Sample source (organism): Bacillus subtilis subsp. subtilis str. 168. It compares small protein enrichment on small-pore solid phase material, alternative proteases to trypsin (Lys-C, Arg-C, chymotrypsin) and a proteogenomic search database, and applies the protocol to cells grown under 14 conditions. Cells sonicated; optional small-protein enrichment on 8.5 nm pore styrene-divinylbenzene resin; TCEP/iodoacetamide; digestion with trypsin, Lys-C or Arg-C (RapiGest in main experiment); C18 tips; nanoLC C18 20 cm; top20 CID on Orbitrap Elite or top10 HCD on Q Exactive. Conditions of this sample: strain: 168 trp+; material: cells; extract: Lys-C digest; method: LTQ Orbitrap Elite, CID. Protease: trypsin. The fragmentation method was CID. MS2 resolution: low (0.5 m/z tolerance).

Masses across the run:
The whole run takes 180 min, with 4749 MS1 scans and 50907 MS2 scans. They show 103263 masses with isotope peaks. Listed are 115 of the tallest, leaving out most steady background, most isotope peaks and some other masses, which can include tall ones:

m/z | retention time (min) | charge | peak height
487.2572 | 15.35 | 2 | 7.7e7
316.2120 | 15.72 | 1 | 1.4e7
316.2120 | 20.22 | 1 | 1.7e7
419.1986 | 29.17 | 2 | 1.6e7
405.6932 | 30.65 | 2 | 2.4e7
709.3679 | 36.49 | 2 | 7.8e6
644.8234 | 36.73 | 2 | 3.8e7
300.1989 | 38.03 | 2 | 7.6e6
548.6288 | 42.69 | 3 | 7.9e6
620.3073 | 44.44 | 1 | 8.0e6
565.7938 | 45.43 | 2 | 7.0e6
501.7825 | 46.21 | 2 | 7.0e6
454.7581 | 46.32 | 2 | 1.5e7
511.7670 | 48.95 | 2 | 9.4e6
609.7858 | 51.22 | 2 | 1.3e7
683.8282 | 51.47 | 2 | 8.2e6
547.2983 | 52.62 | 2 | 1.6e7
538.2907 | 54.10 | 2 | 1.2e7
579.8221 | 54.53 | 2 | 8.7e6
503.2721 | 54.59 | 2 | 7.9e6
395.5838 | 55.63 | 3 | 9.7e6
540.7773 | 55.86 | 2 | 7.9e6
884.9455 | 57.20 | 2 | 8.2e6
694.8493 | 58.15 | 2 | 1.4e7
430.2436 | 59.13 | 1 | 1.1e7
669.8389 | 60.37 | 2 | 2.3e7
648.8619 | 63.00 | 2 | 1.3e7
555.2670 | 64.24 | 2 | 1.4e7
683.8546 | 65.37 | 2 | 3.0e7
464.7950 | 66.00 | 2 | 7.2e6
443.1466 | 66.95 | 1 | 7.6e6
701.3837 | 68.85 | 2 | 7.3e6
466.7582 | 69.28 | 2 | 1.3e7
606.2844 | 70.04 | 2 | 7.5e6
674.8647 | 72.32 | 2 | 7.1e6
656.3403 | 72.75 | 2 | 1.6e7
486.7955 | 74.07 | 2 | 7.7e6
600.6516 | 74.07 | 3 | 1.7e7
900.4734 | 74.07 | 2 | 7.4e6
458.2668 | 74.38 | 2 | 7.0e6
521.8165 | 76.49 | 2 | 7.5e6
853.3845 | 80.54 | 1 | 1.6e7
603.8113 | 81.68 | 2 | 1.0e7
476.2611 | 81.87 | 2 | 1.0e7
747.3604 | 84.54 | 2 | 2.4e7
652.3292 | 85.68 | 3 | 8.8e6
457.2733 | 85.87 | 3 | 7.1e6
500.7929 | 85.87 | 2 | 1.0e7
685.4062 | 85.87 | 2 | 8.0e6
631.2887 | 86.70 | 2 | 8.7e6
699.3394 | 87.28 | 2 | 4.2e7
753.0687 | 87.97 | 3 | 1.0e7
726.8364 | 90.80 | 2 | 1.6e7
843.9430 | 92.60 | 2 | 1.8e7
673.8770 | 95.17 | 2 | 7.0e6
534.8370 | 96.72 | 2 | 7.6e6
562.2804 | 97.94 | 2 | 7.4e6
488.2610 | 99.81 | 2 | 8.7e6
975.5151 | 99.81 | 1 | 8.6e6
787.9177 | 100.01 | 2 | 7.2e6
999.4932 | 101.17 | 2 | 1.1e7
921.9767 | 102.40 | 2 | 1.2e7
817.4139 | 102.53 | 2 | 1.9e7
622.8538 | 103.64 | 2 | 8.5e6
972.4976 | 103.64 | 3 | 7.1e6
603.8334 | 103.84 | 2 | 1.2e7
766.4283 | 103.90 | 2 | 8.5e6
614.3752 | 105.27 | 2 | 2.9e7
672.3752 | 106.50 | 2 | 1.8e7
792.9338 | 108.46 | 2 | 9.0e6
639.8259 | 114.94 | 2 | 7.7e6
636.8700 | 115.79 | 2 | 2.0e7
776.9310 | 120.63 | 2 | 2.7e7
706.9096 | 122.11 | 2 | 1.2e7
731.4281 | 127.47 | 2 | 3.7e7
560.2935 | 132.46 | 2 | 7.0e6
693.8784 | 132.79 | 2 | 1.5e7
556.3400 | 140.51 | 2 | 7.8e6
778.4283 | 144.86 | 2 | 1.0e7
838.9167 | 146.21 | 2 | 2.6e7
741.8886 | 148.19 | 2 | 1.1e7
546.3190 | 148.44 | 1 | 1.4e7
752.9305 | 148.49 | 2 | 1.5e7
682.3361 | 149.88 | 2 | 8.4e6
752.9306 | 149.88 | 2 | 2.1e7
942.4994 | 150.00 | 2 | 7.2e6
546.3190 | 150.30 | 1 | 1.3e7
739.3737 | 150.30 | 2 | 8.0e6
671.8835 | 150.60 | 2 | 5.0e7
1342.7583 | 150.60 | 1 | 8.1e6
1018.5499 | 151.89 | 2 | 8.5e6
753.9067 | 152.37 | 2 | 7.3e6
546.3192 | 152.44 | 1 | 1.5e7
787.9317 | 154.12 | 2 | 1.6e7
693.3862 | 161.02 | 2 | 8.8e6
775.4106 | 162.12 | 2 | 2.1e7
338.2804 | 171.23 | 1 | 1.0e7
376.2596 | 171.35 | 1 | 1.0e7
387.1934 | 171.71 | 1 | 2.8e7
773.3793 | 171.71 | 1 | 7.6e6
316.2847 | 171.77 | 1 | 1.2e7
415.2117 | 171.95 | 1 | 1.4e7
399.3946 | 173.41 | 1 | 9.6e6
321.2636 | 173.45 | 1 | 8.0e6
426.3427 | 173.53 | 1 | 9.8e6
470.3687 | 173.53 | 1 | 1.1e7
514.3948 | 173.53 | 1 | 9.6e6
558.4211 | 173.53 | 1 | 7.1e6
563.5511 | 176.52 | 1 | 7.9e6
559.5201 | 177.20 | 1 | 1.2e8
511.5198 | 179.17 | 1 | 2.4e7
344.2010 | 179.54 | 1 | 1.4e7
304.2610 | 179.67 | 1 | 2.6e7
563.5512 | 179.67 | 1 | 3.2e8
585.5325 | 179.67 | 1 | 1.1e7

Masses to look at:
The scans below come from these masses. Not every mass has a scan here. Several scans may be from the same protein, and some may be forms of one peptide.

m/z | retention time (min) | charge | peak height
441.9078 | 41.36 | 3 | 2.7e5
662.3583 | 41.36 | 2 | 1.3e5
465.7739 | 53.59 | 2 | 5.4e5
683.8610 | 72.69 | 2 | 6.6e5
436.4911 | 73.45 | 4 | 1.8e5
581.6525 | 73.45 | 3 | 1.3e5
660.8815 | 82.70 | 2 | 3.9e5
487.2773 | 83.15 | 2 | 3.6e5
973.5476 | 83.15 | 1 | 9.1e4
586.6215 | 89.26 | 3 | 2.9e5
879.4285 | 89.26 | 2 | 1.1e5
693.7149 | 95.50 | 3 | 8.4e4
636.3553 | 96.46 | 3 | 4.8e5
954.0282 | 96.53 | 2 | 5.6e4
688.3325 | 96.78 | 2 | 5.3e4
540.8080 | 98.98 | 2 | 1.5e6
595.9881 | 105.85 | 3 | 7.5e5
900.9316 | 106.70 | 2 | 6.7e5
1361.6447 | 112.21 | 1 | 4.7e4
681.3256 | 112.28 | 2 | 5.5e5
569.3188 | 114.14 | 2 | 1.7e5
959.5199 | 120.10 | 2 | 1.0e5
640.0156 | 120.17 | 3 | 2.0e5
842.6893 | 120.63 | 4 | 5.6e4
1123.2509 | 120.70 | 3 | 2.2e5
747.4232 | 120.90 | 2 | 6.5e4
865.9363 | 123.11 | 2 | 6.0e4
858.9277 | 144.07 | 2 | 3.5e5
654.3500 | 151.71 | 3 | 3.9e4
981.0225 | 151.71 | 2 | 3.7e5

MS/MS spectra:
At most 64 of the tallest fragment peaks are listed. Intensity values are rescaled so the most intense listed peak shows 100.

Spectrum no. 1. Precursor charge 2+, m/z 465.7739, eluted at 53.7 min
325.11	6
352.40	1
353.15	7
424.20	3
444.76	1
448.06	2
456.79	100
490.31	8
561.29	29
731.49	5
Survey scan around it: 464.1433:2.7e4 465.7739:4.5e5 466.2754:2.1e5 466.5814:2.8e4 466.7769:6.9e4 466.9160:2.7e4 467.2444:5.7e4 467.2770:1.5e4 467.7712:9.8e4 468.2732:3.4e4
Best candidate: QAGIAPVFK
Conf.: good, 90%
Peak labels: [(490.31, "y4"), (561.29, "y5"), (731.49, "y7"), (353.15, "b4-NH3"), (424.20, "b5-NH3"), (456.79, "p-H2O^2+")]

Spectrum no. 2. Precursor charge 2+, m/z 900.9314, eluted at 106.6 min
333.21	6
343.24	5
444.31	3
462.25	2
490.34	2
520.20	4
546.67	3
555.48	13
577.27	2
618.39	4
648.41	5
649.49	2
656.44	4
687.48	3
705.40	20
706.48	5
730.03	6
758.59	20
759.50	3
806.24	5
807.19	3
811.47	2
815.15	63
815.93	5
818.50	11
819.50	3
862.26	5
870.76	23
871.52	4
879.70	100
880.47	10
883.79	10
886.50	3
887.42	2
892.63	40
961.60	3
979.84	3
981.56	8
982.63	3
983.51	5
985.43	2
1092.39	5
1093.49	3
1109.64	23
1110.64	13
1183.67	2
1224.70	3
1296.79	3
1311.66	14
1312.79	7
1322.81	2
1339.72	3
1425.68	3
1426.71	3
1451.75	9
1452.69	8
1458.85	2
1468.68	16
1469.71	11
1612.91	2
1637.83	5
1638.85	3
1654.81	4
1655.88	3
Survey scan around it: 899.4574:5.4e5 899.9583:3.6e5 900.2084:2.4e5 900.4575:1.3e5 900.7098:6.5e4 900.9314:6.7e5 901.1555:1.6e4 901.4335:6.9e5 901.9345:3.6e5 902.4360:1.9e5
Best candidate: [Carbamyl]-ELGFSDQYISREWK
Conf.: good, 90%
Peak labels: [(333.21, "y2"), (618.39, "y4"), (705.40, "y5"), (818.50, "y6"), (981.56, "y7"), (1109.64, "y8"), (555.48, "y8^2+"), (1224.70, "y9"), (1311.66, "y10"), (656.44, "y10^2+"), (1458.85, "y11"), (730.03, "y11^2+"), (758.59, "y12^2+"), (815.15, "y13^2+"), (343.24, "b3"), (490.34, "b4"), (577.27, "b5"), (983.51, "b8"), (1183.67, "b10"), (1339.72, "b11"), (1468.68, "b12"), (1654.81, "b13"), (444.31, "y3-H2O"), (687.48, "y5-H2O"), (1451.75, "b12-NH3"), (1637.83, "b13-NH3"), (706.48, "y5 iso1"), (819.50, "y6 iso1"), (982.63, "y7 iso1"), (1110.64, "y8 iso1"), (1312.79, "y10 iso1"), (1452.69, "b12-NH3 iso1"), (1469.71, "b12 iso1"), (1638.85, "b13-NH3 iso1"), (1655.88, "b13 iso1")]

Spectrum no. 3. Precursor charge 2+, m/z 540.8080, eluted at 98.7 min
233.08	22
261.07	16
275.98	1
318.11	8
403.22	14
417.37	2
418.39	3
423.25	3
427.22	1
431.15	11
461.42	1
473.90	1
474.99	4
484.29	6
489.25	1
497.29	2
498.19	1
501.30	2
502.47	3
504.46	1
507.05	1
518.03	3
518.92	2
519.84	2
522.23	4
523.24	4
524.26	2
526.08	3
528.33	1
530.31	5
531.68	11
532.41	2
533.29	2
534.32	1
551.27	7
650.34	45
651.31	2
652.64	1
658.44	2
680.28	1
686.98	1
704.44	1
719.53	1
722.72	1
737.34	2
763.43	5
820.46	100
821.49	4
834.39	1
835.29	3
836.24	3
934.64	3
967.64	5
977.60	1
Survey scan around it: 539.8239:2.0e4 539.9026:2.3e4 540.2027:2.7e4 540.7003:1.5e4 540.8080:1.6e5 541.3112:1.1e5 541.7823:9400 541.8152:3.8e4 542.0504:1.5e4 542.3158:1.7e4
Best candidate: LFGIVQFEK
Conf.: firm, 99%
Peak labels: [(423.25, "y3"), (551.27, "y4"), (650.34, "y5"), (763.43, "y6"), (820.46, "y7"), (967.64, "y8"), (484.29, "y8^2+"), (261.07, "b2"), (318.11, "b3"), (431.15, "b4"), (530.31, "b5"), (658.44, "b6"), (934.64, "b8"), (233.08, "a2"), (403.22, "a4"), (531.68, "p-H2O^2+"), (651.31, "y5 iso1"), (821.49, "y7 iso1")]

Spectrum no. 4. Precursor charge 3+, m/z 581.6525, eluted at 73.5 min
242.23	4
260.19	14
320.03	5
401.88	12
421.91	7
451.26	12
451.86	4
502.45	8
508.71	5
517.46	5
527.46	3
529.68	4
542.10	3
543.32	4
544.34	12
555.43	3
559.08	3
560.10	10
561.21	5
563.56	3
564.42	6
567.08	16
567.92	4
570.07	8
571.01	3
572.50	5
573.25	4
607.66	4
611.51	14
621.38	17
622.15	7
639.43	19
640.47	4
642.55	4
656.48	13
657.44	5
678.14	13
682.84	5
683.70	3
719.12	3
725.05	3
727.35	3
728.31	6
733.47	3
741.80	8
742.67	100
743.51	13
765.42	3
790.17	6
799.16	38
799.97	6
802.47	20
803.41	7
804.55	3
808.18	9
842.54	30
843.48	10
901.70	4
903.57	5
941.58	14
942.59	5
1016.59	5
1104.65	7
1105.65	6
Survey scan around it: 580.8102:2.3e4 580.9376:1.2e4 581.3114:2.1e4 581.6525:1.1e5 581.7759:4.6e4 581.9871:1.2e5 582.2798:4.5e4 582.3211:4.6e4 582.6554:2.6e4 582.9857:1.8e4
Best candidate: AVRSLEADVYHLELK
Conf.: firm, 99%
Peak labels: [(260.19, "y2"), (502.45, "y4"), (639.43, "y5"), (802.47, "y6"), (401.88, "y6^2+"), (901.70, "y7"), (451.26, "y7^2+"), (1016.59, "y8"), (527.46, "b5"), (656.48, "b6"), (842.54, "b8"), (421.91, "b8^2+"), (941.58, "b9"), (1104.65, "b10"), (621.38, "b11^2+"), (678.14, "b12^2+"), (742.67, "b13^2+"), (799.16, "b14^2+"), (242.23, "y2-H2O"), (640.47, "y5 iso1"), (657.44, "b6 iso1"), (803.41, "y6 iso1"), (843.48, "b8 iso1"), (942.59, "b9 iso1"), (1105.65, "b10 iso1")]

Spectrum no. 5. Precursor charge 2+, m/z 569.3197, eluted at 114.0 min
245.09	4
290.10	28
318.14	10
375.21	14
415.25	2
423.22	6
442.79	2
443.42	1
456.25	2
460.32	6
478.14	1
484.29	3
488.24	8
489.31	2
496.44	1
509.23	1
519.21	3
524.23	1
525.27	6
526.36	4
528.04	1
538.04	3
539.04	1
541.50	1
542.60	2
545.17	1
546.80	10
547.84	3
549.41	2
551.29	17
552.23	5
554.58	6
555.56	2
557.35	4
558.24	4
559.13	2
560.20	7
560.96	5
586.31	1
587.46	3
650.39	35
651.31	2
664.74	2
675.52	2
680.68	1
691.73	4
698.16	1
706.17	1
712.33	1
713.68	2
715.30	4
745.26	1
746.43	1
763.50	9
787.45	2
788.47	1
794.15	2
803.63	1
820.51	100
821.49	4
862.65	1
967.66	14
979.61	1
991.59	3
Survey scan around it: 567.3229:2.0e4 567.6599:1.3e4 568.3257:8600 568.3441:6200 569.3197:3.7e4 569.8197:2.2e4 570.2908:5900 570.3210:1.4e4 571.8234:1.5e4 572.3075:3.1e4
Relative to scan 3, this peptide measures about 57.02 Da heavier. Shared peaks include scan 3's y3, y4, y5, y6, y7, y8 and y8^2+. Shifted by that mass: scan 3's b2 to 318.14, b3 to 375.21, b4 to 488.24, b5 to 587.46, b6 to 715.30.
Best candidate: [Carbamidomethyl]-LFGIVQFEK
Conf.: good, 85%
Peak labels: [(423.22, "y3"), (551.29, "y4"), (650.39, "y5"), (763.50, "y6"), (820.51, "y7"), (967.66, "y8"), (484.29, "y8^2+"), (318.14, "b2"), (375.21, "b3"), (488.24, "b4"), (587.46, "b5"), (715.30, "b6"), (991.59, "b8"), (290.10, "a2"), (460.32, "a4"), (489.31, "b4 iso1"), (552.23, "y4 iso1"), (651.31, "y5 iso1"), (821.49, "y7 iso1")]

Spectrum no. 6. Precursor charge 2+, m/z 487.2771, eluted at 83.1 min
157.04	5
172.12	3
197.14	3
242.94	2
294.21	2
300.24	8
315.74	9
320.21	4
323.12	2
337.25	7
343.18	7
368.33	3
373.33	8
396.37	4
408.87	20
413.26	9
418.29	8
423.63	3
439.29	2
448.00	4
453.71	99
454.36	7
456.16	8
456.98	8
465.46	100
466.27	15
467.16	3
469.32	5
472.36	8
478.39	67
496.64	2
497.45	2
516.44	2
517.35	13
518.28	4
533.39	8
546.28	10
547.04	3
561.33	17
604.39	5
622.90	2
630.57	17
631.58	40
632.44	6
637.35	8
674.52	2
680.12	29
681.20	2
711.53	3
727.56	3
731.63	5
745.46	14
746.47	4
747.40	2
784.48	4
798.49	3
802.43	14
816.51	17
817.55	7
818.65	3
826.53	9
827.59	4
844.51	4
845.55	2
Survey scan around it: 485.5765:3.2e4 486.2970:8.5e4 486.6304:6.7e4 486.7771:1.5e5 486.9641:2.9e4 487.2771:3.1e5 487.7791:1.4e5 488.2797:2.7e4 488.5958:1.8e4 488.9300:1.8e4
Best candidate: [Carbamyl]-QAGIAPVFK
Conf.: good, 90%
Peak labels: [(294.21, "y2"), (561.33, "y5"), (674.52, "y6"), (802.43, "y8"), (172.12, "b1"), (300.24, "b3"), (413.26, "b4"), (680.12, "b7"), (478.39, "p-H2O^2+"), (681.20, "b7 iso1")]

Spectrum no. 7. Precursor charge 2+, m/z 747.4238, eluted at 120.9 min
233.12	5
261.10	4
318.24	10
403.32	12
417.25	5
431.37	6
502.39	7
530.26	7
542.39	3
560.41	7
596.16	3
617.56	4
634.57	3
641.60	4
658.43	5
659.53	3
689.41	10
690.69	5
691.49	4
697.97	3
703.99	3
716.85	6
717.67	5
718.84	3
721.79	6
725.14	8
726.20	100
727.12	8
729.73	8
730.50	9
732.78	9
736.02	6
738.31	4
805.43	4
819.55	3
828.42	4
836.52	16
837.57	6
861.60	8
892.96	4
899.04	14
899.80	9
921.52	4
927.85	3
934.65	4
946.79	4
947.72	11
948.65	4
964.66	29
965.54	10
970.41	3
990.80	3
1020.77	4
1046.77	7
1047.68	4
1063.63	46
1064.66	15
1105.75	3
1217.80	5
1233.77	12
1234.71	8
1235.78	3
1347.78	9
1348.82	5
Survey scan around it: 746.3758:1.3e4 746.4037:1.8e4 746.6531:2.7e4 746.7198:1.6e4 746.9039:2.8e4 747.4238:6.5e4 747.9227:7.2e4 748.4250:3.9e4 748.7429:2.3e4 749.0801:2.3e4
Relative to scan 3, the neutral mass is about 413.23 Da heavier. Shared peaks include scan 3's b2, b3, b4, b5, b6 and b8. Shifted by that mass: scan 3's y3 to 836.52 (y6 here), y4 to 964.66 (y7 here), y5 to 1063.63 (y8 here), y7 to 1233.77 (y10 here).
Best candidate: LFGIVQFEK[Carbamyl]ELK
Conf.: good, 90%
Peak labels: [(560.41, "y4"), (689.41, "y5"), (836.52, "y6"), (964.66, "y7"), (1063.63, "y8"), (1233.77, "y10"), (617.56, "y10^2+"), (261.10, "b2"), (318.24, "b3"), (431.37, "b4"), (530.26, "b5"), (658.43, "b6"), (805.43, "b7"), (934.65, "b8"), (1105.75, "b9"), (1234.71, "b10"), (1347.78, "b11"), (542.39, "y4-H2O"), (819.55, "y6-NH3"), (1217.80, "b10-NH3"), (233.12, "a2"), (403.32, "a4"), (502.39, "a5"), (837.57, "y6 iso1"), (965.54, "y7 iso1"), (1064.66, "y8 iso1"), (1235.78, "b10 iso1"), (1348.82, "b11 iso1")]

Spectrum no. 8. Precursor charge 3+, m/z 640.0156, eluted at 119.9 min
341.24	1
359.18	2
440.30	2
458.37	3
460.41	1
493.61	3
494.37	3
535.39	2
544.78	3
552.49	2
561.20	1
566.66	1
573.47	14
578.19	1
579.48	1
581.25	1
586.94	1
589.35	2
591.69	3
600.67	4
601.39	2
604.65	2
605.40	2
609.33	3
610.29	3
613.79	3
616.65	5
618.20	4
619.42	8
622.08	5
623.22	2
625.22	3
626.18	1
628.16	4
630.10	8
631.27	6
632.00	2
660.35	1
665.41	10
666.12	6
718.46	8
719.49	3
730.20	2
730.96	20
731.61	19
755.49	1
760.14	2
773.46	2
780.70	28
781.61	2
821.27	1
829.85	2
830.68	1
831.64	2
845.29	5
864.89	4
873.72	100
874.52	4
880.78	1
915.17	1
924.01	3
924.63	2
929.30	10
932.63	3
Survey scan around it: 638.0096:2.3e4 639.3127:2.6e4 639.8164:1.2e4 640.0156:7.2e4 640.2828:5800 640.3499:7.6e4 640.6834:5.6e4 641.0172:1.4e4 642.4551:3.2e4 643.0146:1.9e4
Best candidate: ATGEVMAIGRTLEESLLK
Conf.: firm, 99%
Peak labels: [(718.46, "y6"), (831.64, "y7"), (932.63, "y8"), (573.47, "y10^2+"), (630.10, "y11^2+"), (730.96, "y13^2+"), (780.70, "y14^2+"), (873.72, "y16^2+"), (924.01, "y17^2+"), (359.18, "b4"), (458.37, "b5"), (440.30, "b5-H2O"), (665.41, "y12^2+ or b13^2+"), (719.49, "y6 iso1")]

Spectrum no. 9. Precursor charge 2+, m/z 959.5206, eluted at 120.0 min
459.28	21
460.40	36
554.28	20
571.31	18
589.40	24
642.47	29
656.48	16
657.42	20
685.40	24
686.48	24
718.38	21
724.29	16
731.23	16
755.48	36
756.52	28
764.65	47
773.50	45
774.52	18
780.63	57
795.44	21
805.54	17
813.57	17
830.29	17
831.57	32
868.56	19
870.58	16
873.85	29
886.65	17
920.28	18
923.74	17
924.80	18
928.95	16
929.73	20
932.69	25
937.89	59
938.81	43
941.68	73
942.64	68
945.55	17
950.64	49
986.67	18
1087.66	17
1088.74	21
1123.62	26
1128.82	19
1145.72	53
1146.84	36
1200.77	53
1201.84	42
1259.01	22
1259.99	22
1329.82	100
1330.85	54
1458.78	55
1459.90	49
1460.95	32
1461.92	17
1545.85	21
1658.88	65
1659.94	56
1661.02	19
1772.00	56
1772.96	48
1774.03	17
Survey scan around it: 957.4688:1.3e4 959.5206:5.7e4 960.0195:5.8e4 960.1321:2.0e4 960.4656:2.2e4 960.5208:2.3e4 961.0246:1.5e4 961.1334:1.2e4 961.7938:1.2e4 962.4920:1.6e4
The same neutral mass as scan 8, in a different charge state and at about the same time. Shared peaks include scan 8's y6, y7, y8, y13^2+, y14^2+ and y16^2+.
Best candidate: ATGEVMAIGRTLEESLLK
Conf.: firm, 99%
Peak labels: [(460.40, "y4"), (718.38, "y6"), (831.57, "y7"), (932.69, "y8"), (1088.74, "y9"), (1145.72, "y10"), (1329.82, "y12"), (731.23, "y13^2+"), (780.63, "y14^2+"), (873.85, "y16^2+"), (773.50, "b8"), (986.67, "b10"), (1087.66, "b11"), (1200.77, "b12"), (1458.78, "b14"), (1545.85, "b15"), (1658.88, "b16"), (1772.00, "b17"), (886.65, "b17^2+"), (813.57, "y7-H2O"), (571.31, "b6-H2O"), (642.47, "b7-H2O"), (755.48, "b8-H2O"), (589.40, "y5 or b6"), (656.48, "y12-H2O^2+ or b13-H2O^2+"), (950.64, "p-H2O^2+"), (774.52, "b8 iso1"), (1146.84, "y10 iso1"), (1201.84, "b12 iso1"), (1330.85, "y12 iso1"), (1459.90, "b14 iso1"), (1659.94, "b16 iso1"), (1772.96, "b17 iso1")]

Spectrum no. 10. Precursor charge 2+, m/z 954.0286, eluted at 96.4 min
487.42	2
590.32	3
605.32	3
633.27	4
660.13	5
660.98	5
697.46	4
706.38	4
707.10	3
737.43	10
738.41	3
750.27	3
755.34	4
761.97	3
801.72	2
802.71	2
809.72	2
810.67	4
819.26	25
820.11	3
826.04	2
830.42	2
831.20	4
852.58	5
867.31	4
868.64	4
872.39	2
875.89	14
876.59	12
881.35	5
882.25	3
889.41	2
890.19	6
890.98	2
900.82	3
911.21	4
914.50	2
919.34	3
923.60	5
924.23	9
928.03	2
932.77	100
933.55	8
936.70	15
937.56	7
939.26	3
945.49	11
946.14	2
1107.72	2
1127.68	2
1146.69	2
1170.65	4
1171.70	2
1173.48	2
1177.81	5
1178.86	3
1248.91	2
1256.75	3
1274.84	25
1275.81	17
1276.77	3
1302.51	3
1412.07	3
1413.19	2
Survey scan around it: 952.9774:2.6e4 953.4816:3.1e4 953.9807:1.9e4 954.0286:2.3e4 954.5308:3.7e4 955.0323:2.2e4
Best candidate: [Carbamyl]-INPQHPVLIDRYLTGK
Conf.: good, 85%
Peak labels: [(737.43, "y6"), (852.58, "y7"), (1177.81, "y10"), (1274.84, "y11"), (819.26, "y14^2+"), (875.89, "y15^2+"), (633.27, "b5"), (1170.65, "b10"), (1256.75, "y11-H2O"), (605.32, "a5"), (738.41, "y6 iso1"), (1171.70, "b10 iso1"), (1178.86, "y10 iso1"), (1275.81, "y11 iso1")]

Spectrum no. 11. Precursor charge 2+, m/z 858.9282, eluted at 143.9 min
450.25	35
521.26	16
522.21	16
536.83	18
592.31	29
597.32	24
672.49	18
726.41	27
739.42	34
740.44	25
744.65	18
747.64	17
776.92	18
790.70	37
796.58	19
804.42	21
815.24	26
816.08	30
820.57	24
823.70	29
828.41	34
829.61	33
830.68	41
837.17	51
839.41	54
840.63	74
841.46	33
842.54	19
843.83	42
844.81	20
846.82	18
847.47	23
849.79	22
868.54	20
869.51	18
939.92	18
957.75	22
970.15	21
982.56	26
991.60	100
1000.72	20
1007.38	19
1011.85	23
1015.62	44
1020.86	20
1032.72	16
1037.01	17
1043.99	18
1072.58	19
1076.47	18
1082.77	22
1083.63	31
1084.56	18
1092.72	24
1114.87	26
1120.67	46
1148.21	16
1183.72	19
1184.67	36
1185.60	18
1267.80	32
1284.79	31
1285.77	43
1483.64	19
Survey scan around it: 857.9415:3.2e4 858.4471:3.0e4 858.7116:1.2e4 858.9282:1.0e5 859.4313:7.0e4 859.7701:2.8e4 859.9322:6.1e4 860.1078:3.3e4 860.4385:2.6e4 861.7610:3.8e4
Best candidate: [Carbamyl]-TYAAFEPALDYVVSK
Conf.: good, 85%
Peak labels: [(823.70, "y7"), (991.60, "y9"), (1120.67, "y10"), (1267.80, "y11"), (450.25, "b4"), (597.32, "b5"), (726.41, "b6"), (1285.77, "b11"), (1483.64, "b13")]

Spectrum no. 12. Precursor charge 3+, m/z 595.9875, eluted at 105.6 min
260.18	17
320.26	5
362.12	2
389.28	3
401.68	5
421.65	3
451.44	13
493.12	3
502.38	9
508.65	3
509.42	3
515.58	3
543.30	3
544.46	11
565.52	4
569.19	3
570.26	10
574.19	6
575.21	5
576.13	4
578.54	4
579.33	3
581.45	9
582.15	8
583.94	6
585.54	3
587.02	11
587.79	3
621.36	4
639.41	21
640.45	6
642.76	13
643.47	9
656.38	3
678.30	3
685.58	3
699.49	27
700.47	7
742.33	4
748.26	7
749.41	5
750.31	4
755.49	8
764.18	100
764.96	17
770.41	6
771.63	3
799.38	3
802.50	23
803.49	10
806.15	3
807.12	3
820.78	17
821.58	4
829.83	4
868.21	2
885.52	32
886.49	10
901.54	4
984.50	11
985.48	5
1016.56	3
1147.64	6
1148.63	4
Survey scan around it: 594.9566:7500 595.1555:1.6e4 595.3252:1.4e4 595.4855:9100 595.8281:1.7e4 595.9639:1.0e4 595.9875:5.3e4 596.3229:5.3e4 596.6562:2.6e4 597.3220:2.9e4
Compared with scan 4, this peptide measures about 43.00 Da heavier. The peaks in common include scan 4's y2, y4, y5, y6, y7, y7^2+ and y8. Moved by the same mass, divided by the ion's charge: scan 4's b5 to 570.26, b8 to 885.52, b9 to 984.50, b10 to 1147.64, b11^2+ to 642.76.
Best candidate: [Carbamyl]-AVRSLEADVYHLELK
Conf.: good, 85%
Peak labels: [(260.18, "y2"), (389.28, "y3"), (502.38, "y4"), (639.41, "y5"), (320.26, "y5^2+"), (802.50, "y6"), (901.54, "y7"), (451.44, "y7^2+"), (1016.56, "y8"), (544.46, "y9^2+"), (570.26, "b5"), (770.41, "b7"), (885.52, "b8"), (984.50, "b9"), (1147.64, "b10"), (642.76, "b11^2+"), (764.18, "b13^2+"), (820.78, "b14^2+"), (621.36, "y5-H2O"), (699.49, "b6 or b12^2+"), (640.45, "y5 iso1"), (803.49, "y6 iso1"), (886.49, "b8 iso1"), (985.48, "b9 iso1"), (1148.63, "b10 iso1")]

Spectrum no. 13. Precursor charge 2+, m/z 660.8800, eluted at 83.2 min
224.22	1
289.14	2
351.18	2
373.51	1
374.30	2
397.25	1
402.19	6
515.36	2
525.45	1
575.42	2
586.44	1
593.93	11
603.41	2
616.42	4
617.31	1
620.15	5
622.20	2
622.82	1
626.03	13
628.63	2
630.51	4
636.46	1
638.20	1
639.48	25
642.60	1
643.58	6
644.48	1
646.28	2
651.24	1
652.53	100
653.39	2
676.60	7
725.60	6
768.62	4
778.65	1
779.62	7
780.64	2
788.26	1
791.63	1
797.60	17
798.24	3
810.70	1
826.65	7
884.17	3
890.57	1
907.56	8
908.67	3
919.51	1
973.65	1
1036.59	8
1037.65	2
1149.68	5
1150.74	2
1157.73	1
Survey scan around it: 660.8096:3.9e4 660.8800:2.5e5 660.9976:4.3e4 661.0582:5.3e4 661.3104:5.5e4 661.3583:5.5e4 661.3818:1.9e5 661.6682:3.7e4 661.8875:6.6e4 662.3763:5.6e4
Best candidate: [Carbamyl]-KIEQYTIALAK
Conf.: good, 85%
Other possibilities: K[Carbamyl]IEQYTIALAK - speculative, 5%
The doubt is over which residue is modified.
Peak labels (top candidate): [(402.19, "y4"), (616.42, "y6"), (779.62, "y7"), (907.56, "y8"), (1036.59, "y9"), (1149.68, "y10"), (919.51, "b7"), (617.31, "y6 iso1"), (780.64, "y7 iso1"), (908.67, "y8 iso1"), (1037.65, "y9 iso1"), (1150.74, "y10 iso1")]

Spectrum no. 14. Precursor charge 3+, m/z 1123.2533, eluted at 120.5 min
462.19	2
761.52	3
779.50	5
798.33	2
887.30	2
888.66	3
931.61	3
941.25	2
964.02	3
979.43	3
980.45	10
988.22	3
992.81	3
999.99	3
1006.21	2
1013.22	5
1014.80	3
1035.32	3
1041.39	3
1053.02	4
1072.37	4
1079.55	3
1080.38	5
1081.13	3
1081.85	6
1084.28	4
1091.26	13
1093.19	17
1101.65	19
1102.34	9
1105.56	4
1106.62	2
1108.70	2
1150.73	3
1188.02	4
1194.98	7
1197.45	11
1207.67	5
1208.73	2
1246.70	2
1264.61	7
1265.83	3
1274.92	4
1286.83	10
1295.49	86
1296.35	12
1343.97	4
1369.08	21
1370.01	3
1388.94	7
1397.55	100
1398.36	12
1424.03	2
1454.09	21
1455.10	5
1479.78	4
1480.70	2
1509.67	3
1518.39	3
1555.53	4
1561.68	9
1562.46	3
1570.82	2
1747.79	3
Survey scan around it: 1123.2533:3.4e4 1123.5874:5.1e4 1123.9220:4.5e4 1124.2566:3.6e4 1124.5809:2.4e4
Best candidate: FVSQIGFPVIVRPAYTLGGTGGGIC[Carbamidomethyl]SNETELK
Conf.: firm, 99%
Peak labels: [(980.45, "y8"), (1093.19, "y9"), (1150.73, "y10"), (1207.67, "y11"), (1264.61, "y12"), (1479.78, "y15"), (1013.22, "y20^2+"), (1091.26, "y21^2+"), (1197.45, "y23^2+"), (1295.49, "y25^2+"), (1369.08, "y26^2+"), (1397.55, "y27^2+"), (1454.09, "y28^2+"), (1561.68, "y30^2+"), (462.19, "b4"), (779.50, "b7"), (1343.97, "b12"), (888.66, "b16^2+"), (1274.92, "b25^2+"), (1208.73, "y11 iso1"), (1480.70, "y15 iso1")]

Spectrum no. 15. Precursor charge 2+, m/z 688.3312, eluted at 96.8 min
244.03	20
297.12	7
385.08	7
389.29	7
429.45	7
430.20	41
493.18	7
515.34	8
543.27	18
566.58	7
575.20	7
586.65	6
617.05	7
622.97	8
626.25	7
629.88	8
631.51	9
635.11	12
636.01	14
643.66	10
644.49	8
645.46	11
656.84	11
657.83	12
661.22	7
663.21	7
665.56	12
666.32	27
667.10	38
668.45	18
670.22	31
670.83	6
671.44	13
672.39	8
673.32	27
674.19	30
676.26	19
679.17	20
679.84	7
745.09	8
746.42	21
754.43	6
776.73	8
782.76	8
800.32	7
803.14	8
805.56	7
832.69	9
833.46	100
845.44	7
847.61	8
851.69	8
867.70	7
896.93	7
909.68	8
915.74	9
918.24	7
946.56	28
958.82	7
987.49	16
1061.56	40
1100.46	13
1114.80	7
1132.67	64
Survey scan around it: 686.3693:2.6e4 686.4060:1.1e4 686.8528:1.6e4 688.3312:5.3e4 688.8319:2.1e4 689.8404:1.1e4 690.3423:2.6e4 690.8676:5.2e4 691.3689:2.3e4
Best candidate: [Carbamidomethyl]-DAADISDELLEK
Conf.: fair, 70%
Peak labels: [(389.29, "y3"), (631.51, "y5"), (746.42, "y6"), (833.46, "y7"), (946.56, "y8"), (1061.56, "y9"), (1132.67, "y10"), (244.03, "b2"), (430.20, "b4"), (543.27, "b5"), (987.49, "b9"), (1100.46, "b10"), (297.12, "b3-H2O"), (515.34, "a5"), (679.17, "p-H2O^2+")]

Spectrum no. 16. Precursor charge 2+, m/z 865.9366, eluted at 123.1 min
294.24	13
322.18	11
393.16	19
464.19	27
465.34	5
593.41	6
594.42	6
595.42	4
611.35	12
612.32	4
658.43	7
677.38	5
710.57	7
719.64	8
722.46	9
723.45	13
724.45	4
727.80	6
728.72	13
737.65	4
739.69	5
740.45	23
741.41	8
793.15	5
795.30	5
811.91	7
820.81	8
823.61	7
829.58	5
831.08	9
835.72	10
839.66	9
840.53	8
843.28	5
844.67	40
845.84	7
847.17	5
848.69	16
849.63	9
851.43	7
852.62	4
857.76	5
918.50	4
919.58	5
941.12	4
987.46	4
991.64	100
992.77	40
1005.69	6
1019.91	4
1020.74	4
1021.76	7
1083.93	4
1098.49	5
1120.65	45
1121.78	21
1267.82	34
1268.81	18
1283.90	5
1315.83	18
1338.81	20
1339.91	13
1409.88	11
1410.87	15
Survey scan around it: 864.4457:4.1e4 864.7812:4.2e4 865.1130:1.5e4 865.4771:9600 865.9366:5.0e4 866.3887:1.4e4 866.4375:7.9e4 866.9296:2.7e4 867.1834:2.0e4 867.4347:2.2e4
Compared with scan 11, this peptide measures about 14.02 Da heavier. The peaks in common include that scan's y7, y9, y10 and y11. Moved by the same mass: that scan's b4 to 464.19, b5 to 611.35, b6 to 740.45.
Best candidate: [Carbamidomethyl]-TYAAFEPALDYVVSK
Conf.: fair, 65%
Peak labels: [(595.42, "y5"), (710.57, "y6"), (823.61, "y7"), (991.64, "y9"), (1120.65, "y10"), (1267.82, "y11"), (1338.81, "y12"), (1409.88, "y13"), (322.18, "b2"), (393.16, "b3"), (464.19, "b4"), (611.35, "b5"), (740.45, "b6"), (593.41, "b5-H2O"), (722.46, "b6-H2O"), (294.24, "a2"), (465.34, "b4 iso1"), (612.32, "b5 iso1"), (741.41, "b6 iso1"), (992.77, "y9 iso1"), (1121.78, "y10 iso1"), (1268.81, "y11 iso1"), (1339.91, "y12 iso1")]

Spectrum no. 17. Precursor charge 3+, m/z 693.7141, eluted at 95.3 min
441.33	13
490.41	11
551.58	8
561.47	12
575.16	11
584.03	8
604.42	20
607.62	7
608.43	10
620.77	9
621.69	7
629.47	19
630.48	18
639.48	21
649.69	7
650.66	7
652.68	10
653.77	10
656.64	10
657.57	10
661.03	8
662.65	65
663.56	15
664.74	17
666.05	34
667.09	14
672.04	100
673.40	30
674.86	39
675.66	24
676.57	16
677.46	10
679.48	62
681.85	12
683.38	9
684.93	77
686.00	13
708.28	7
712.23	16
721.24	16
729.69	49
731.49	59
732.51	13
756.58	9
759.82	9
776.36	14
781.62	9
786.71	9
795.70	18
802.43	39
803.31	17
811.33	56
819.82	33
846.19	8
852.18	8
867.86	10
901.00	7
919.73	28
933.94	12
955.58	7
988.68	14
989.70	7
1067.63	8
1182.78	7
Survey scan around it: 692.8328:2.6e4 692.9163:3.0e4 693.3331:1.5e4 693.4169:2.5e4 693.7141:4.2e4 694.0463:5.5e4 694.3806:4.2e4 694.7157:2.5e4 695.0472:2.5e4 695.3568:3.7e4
Compared with scan 1, this peptide measures about 1148.59 Da heavier. The peaks in common include that scan's y4, y5 and y7.
Best candidate: ESELYSLRK[Carbamyl]QAGIAPVFK
Conf.: good, 90%
Peak labels: [(490.41, "y4"), (561.47, "y5"), (731.49, "y7"), (802.43, "y8"), (551.58, "y10^2+"), (629.47, "y11^2+"), (729.69, "y13^2+"), (811.33, "y14^2+"), (867.86, "y15^2+"), (639.48, "b10^2+"), (674.86, "b11^2+"), (759.82, "b13^2+"), (795.70, "b14^2+"), (666.05, "b11-H2O^2+"), (732.51, "y7 iso1"), (803.31, "y8 iso1")]

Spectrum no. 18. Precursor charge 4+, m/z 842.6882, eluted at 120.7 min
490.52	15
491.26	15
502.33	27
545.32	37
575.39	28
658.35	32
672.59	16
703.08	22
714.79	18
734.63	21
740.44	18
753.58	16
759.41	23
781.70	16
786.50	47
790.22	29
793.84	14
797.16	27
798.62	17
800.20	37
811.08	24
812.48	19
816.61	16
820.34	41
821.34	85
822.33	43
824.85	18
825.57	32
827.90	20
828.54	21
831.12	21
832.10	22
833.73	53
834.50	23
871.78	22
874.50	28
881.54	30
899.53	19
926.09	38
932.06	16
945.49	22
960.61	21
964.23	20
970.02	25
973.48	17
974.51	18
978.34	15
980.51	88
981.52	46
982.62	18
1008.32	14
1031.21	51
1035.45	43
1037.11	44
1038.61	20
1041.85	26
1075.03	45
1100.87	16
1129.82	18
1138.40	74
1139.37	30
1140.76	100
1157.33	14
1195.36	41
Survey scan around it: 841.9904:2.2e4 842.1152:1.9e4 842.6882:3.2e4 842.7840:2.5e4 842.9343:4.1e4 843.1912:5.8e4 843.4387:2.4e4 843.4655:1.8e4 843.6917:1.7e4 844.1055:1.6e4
Best candidate: FVSQIGFPVIVRPAYTLGGTGGGIC[Carbamidomethyl]SNETELK
Conf.: good, 90%
Peak labels: [(490.52, "y4"), (820.34, "y7"), (980.51, "y8"), (797.16, "y16^2+"), (1140.76, "y22^2+"), (575.39, "b5"), (672.59, "b12^2+"), (945.49, "b17^2+"), (1138.40, "b23^2+"), (981.52, "y8 iso1")]

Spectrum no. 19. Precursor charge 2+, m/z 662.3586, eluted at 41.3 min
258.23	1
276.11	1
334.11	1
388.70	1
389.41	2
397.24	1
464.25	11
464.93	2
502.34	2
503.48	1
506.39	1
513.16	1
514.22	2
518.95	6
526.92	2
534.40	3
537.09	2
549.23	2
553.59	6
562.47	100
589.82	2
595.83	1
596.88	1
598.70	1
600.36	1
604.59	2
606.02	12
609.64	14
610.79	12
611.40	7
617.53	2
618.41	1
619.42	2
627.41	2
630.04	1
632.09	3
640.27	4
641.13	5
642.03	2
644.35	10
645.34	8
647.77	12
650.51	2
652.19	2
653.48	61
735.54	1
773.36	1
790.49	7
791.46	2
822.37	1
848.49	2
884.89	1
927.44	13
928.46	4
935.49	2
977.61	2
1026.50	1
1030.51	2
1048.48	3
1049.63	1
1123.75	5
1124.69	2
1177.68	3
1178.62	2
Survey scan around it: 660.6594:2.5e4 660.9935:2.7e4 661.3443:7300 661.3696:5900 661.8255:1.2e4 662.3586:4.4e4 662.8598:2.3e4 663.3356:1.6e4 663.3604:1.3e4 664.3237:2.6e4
Best candidate: LSPVHQC[Carbamidomethyl]LLEK
Conf.: firm, 99%
Peak labels: [(790.49, "y6"), (927.44, "y7"), (464.25, "y7^2+"), (1123.75, "y9"), (562.47, "y9^2+"), (606.02, "y10^2+"), (534.40, "b5"), (935.49, "b8"), (1048.48, "b9"), (1177.68, "b10"), (553.59, "y9-H2O^2+"), (644.35, "b6-H2O or y5-H2O"), (653.48, "p-H2O^2+"), (791.46, "y6 iso1"), (928.46, "y7 iso1"), (1049.63, "b9 iso1"), (1124.69, "y9 iso1"), (1178.62, "b10 iso1")]

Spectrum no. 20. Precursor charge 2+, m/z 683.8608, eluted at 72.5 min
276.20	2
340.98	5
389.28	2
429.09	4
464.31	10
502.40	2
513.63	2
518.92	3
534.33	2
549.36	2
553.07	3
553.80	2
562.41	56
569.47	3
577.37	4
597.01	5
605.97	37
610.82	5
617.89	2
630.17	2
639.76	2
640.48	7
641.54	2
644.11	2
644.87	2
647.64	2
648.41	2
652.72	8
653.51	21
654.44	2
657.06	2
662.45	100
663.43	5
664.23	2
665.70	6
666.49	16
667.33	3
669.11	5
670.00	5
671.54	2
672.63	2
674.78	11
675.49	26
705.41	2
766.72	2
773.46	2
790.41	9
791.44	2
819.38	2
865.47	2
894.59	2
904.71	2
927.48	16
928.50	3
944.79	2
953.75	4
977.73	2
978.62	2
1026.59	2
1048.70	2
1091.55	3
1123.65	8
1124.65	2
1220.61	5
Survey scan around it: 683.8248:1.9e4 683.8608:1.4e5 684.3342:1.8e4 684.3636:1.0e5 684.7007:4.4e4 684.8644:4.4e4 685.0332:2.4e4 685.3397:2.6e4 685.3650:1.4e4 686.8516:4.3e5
Against scan 19, the neutral mass is about 43.00 Da heavier. Recurring here: scan 19's y6, y7, y7^2+, y9, y9^2+ and y10^2+. Moved by the same mass: that scan's b5 to 577.37, b9 to 1091.55, b10 to 1220.61.
Best candidate: [Carbamyl]-LSPVHQC[Carbamidomethyl]LLEK
Conf.: good, 85%
Peak labels: [(276.20, "y2"), (502.40, "y4"), (662.45, "y5"), (790.41, "y6"), (927.48, "y7"), (464.31, "y7^2+"), (1123.65, "y9"), (562.41, "y9^2+"), (605.97, "y10^2+"), (577.37, "b5"), (1091.55, "b9"), (1220.61, "b10"), (773.46, "y6-NH3"), (674.78, "p-H2O^2+"), (663.43, "y5 iso1"), (791.44, "y6 iso1"), (928.50, "y7 iso1"), (1124.65, "y9 iso1")]

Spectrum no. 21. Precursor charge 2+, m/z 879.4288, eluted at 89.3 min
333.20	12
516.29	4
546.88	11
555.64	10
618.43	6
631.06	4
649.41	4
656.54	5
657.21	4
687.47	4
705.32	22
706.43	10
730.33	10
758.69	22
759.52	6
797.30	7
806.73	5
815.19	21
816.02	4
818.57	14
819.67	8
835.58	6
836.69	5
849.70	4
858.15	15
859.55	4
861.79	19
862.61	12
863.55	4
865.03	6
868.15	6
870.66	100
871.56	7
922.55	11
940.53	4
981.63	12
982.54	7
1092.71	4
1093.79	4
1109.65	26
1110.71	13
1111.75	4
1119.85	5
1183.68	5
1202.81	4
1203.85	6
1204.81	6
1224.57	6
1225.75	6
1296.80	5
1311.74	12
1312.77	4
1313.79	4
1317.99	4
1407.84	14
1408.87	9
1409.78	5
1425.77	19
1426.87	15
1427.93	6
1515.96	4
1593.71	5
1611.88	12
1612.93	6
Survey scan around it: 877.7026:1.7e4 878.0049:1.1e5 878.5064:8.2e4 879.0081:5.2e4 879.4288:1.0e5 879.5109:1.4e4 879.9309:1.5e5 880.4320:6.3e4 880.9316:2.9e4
Against scan 2, this peptide measures about 43.01 Da lighter. The peaks in common include that scan's y8, y8^2+, y9, y10, y10^2+, y11^2+, y12^2+ and y13^2+. Shifted by that mass: scan 2's b8 to 940.53, b11 to 1296.80, b12 to 1425.77, b13 to 1611.88.
Best candidate: ELGFSDQYISREWK
Conf.: firm, 99%
Peak labels: [(333.20, "y2"), (618.43, "y4"), (705.32, "y5"), (818.57, "y6"), (981.63, "y7"), (1109.65, "y8"), (555.64, "y8^2+"), (1224.57, "y9"), (1311.74, "y10"), (656.54, "y10^2+"), (730.33, "y11^2+"), (1515.96, "y12"), (758.69, "y12^2+"), (815.19, "y13^2+"), (649.41, "b6"), (940.53, "b8"), (1296.80, "b11"), (1425.77, "b12"), (1611.88, "b13"), (687.47, "y5-H2O"), (1092.71, "y8-NH3"), (516.29, "b5-H2O"), (922.55, "b8-H2O"), (1407.84, "b12-H2O"), (870.66, "p-H2O^2+"), (706.43, "y5 iso1"), (819.67, "y6 iso1"), (982.54, "y7 iso1"), (1110.71, "y8 iso1"), (1225.75, "y9 iso1"), (1312.77, "y10 iso1"), (1408.87, "b12-H2O iso1"), (1426.87, "b12 iso1"), (1612.93, "b13 iso1")]

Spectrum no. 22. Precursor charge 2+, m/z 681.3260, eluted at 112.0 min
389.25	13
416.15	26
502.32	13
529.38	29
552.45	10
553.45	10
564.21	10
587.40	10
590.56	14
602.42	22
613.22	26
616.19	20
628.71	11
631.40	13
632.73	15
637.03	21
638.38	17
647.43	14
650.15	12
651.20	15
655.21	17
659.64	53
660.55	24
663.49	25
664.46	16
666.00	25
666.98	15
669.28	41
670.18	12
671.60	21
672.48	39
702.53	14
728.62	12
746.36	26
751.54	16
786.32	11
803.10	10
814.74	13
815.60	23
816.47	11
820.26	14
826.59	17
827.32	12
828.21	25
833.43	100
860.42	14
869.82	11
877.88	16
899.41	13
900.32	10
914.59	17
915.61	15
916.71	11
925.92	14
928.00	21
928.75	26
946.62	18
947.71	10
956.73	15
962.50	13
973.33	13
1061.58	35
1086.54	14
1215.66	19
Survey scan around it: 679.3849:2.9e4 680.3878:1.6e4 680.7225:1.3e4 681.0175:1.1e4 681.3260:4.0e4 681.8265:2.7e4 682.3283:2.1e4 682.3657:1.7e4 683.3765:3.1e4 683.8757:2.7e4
Best candidate: [Carbamyl]-DAADISDELLEK
Conf.: good, 90%
Peak labels: [(389.25, "y3"), (502.32, "y4"), (631.40, "y5"), (746.36, "y6"), (833.43, "y7"), (946.62, "y8"), (1061.58, "y9"), (602.42, "y11^2+"), (416.15, "b4"), (529.38, "b5"), (616.19, "b6"), (860.42, "b8"), (973.33, "b9"), (1086.54, "b10"), (1215.66, "b11"), (672.48, "p-H2O^2+"), (947.71, "y8 iso1")]

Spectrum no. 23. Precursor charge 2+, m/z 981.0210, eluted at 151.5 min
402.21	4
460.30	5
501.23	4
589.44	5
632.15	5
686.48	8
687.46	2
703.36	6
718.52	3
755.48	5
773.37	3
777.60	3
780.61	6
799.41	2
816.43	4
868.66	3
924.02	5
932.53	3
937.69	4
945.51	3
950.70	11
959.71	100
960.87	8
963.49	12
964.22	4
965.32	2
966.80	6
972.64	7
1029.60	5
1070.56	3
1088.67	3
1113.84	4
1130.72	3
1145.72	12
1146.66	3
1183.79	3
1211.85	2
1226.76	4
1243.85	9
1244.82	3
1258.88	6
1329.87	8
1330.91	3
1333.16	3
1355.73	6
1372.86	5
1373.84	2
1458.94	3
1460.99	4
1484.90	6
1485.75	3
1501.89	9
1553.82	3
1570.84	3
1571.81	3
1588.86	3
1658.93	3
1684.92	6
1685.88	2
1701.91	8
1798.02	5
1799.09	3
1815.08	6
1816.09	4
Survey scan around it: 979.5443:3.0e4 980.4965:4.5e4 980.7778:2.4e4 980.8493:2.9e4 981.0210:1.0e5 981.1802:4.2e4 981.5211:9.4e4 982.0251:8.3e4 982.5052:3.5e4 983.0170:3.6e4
Against scan 9, this peptide measures about 43.00 Da heavier. The peaks in common include scan 9's y4, y6, y8, y9, y10, y12 and y14^2+. Moved by the same mass: that scan's b8 to 816.43, b10 to 1029.60, b11 to 1130.72, b12 to 1243.85, b14 to 1501.89.
Best candidate: [Carbamyl]-ATGEVMAIGRTLEESLLK
Conf.: good, 85%
Peak labels: [(460.30, "y4"), (589.44, "y5"), (718.52, "y6"), (932.53, "y8"), (1088.67, "y9"), (1145.72, "y10"), (1258.88, "y11"), (1329.87, "y12"), (1460.99, "y13"), (780.61, "y14^2+"), (402.21, "b4"), (501.23, "b5"), (703.36, "b7"), (816.43, "b8"), (1029.60, "b10"), (1130.72, "b11"), (1243.85, "b12"), (1372.86, "b13"), (1501.89, "b14"), (1588.86, "b15"), (1701.91, "b16"), (1815.08, "b17"), (1070.56, "y9-H2O"), (1226.76, "b12-NH3"), (1355.73, "b13-NH3"), (1484.90, "b14-NH3"), (1570.84, "b15-H2O"), (1684.92, "b16-NH3"), (1798.02, "b17-NH3"), (1146.66, "y10 iso1"), (1244.82, "b12 iso1"), (1330.91, "y12 iso1"), (1373.84, "b13 iso1"), (1485.75, "b14-NH3 iso1"), (1685.88, "b16-NH3 iso1"), (1799.09, "b17-NH3 iso1"), (1816.09, "b17 iso1")]

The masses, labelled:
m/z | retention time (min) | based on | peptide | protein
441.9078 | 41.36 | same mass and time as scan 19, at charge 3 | LSPVHQC[Carbamidomethyl]LLEK | pyrAB
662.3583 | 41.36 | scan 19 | LSPVHQC[Carbamidomethyl]LLEK | pyrAB
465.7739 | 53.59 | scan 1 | QAGIAPVFK | pyrAB
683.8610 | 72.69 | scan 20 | [Carbamyl]-LSPVHQC[Carbamidomethyl]LLEK | pyrAB
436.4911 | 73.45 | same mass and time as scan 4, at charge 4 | AVRSLEADVYHLELK | pyrAB
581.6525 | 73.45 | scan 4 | AVRSLEADVYHLELK | pyrAB
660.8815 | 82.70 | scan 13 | [Carbamyl]-KIEQYTIALAK (site uncertain) | pyrAB
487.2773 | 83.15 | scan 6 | [Carbamyl]-QAGIAPVFK | pyrAB
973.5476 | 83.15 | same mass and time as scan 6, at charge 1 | [Carbamyl]-QAGIAPVFK | pyrAB
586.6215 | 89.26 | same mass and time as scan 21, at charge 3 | ELGFSDQYISREWK | pyrAB
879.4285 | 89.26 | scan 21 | ELGFSDQYISREWK | pyrAB
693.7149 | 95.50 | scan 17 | ESELYSLRK[Carbamyl]QAGIAPVFK | pyrAB
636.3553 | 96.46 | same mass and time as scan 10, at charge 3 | [Carbamyl]-INPQHPVLIDRYLTGK | pyrAB
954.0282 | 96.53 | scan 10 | [Carbamyl]-INPQHPVLIDRYLTGK | pyrAB
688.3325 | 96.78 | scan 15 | [Carbamidomethyl]-DAADISDELLEK (uncertain) | pyrAB, if the peptide is right
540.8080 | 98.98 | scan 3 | LFGIVQFEK | pyrAB
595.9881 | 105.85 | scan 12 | [Carbamyl]-AVRSLEADVYHLELK | pyrAB
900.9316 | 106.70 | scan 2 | [Carbamyl]-ELGFSDQYISREWK | pyrAB
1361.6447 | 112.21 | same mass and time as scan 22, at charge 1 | [Carbamyl]-DAADISDELLEK | pyrAB
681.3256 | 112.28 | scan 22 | [Carbamyl]-DAADISDELLEK | pyrAB
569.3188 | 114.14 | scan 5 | [Carbamidomethyl]-LFGIVQFEK | pyrAB
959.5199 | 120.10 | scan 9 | ATGEVMAIGRTLEESLLK | pyrAB
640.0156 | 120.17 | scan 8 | ATGEVMAIGRTLEESLLK | pyrAB
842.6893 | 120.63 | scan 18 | FVSQIGFPVIVRPAYTLGGTGGGIC[Carbamidomethyl]SNETELK | pyrAB
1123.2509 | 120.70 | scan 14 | FVSQIGFPVIVRPAYTLGGTGGGIC[Carbamidomethyl]SNETELK | pyrAB
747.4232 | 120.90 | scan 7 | LFGIVQFEK[Carbamyl]ELK | pyrAB
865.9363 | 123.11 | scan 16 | [Carbamidomethyl]-TYAAFEPALDYVVSK (uncertain) | pyrAB, if the peptide is right
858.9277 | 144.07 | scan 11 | [Carbamyl]-TYAAFEPALDYVVSK | pyrAB
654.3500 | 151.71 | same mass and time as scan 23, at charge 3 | [Carbamyl]-ATGEVMAIGRTLEESLLK | pyrAB
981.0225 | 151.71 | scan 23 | [Carbamyl]-ATGEVMAIGRTLEESLLK | pyrAB

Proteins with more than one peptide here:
- Scans 1, 2, 3, 4, 5, 6, 7, 8, 9, 10, 11, 12, 13, 14, 17, 18, 19, 20, 21, 22 and 23: 13 peptides of Carbamoyl phosphate synthase pyrimidine-specific large chain (pyrAB, P25994). These scans cover residues 158-189, 198-208, 342-356, 378-422, 462-473, 487-500, 503-520, 736-751 and 799-809 of its 1071 residues. Scans 15 and 16 may belong here too.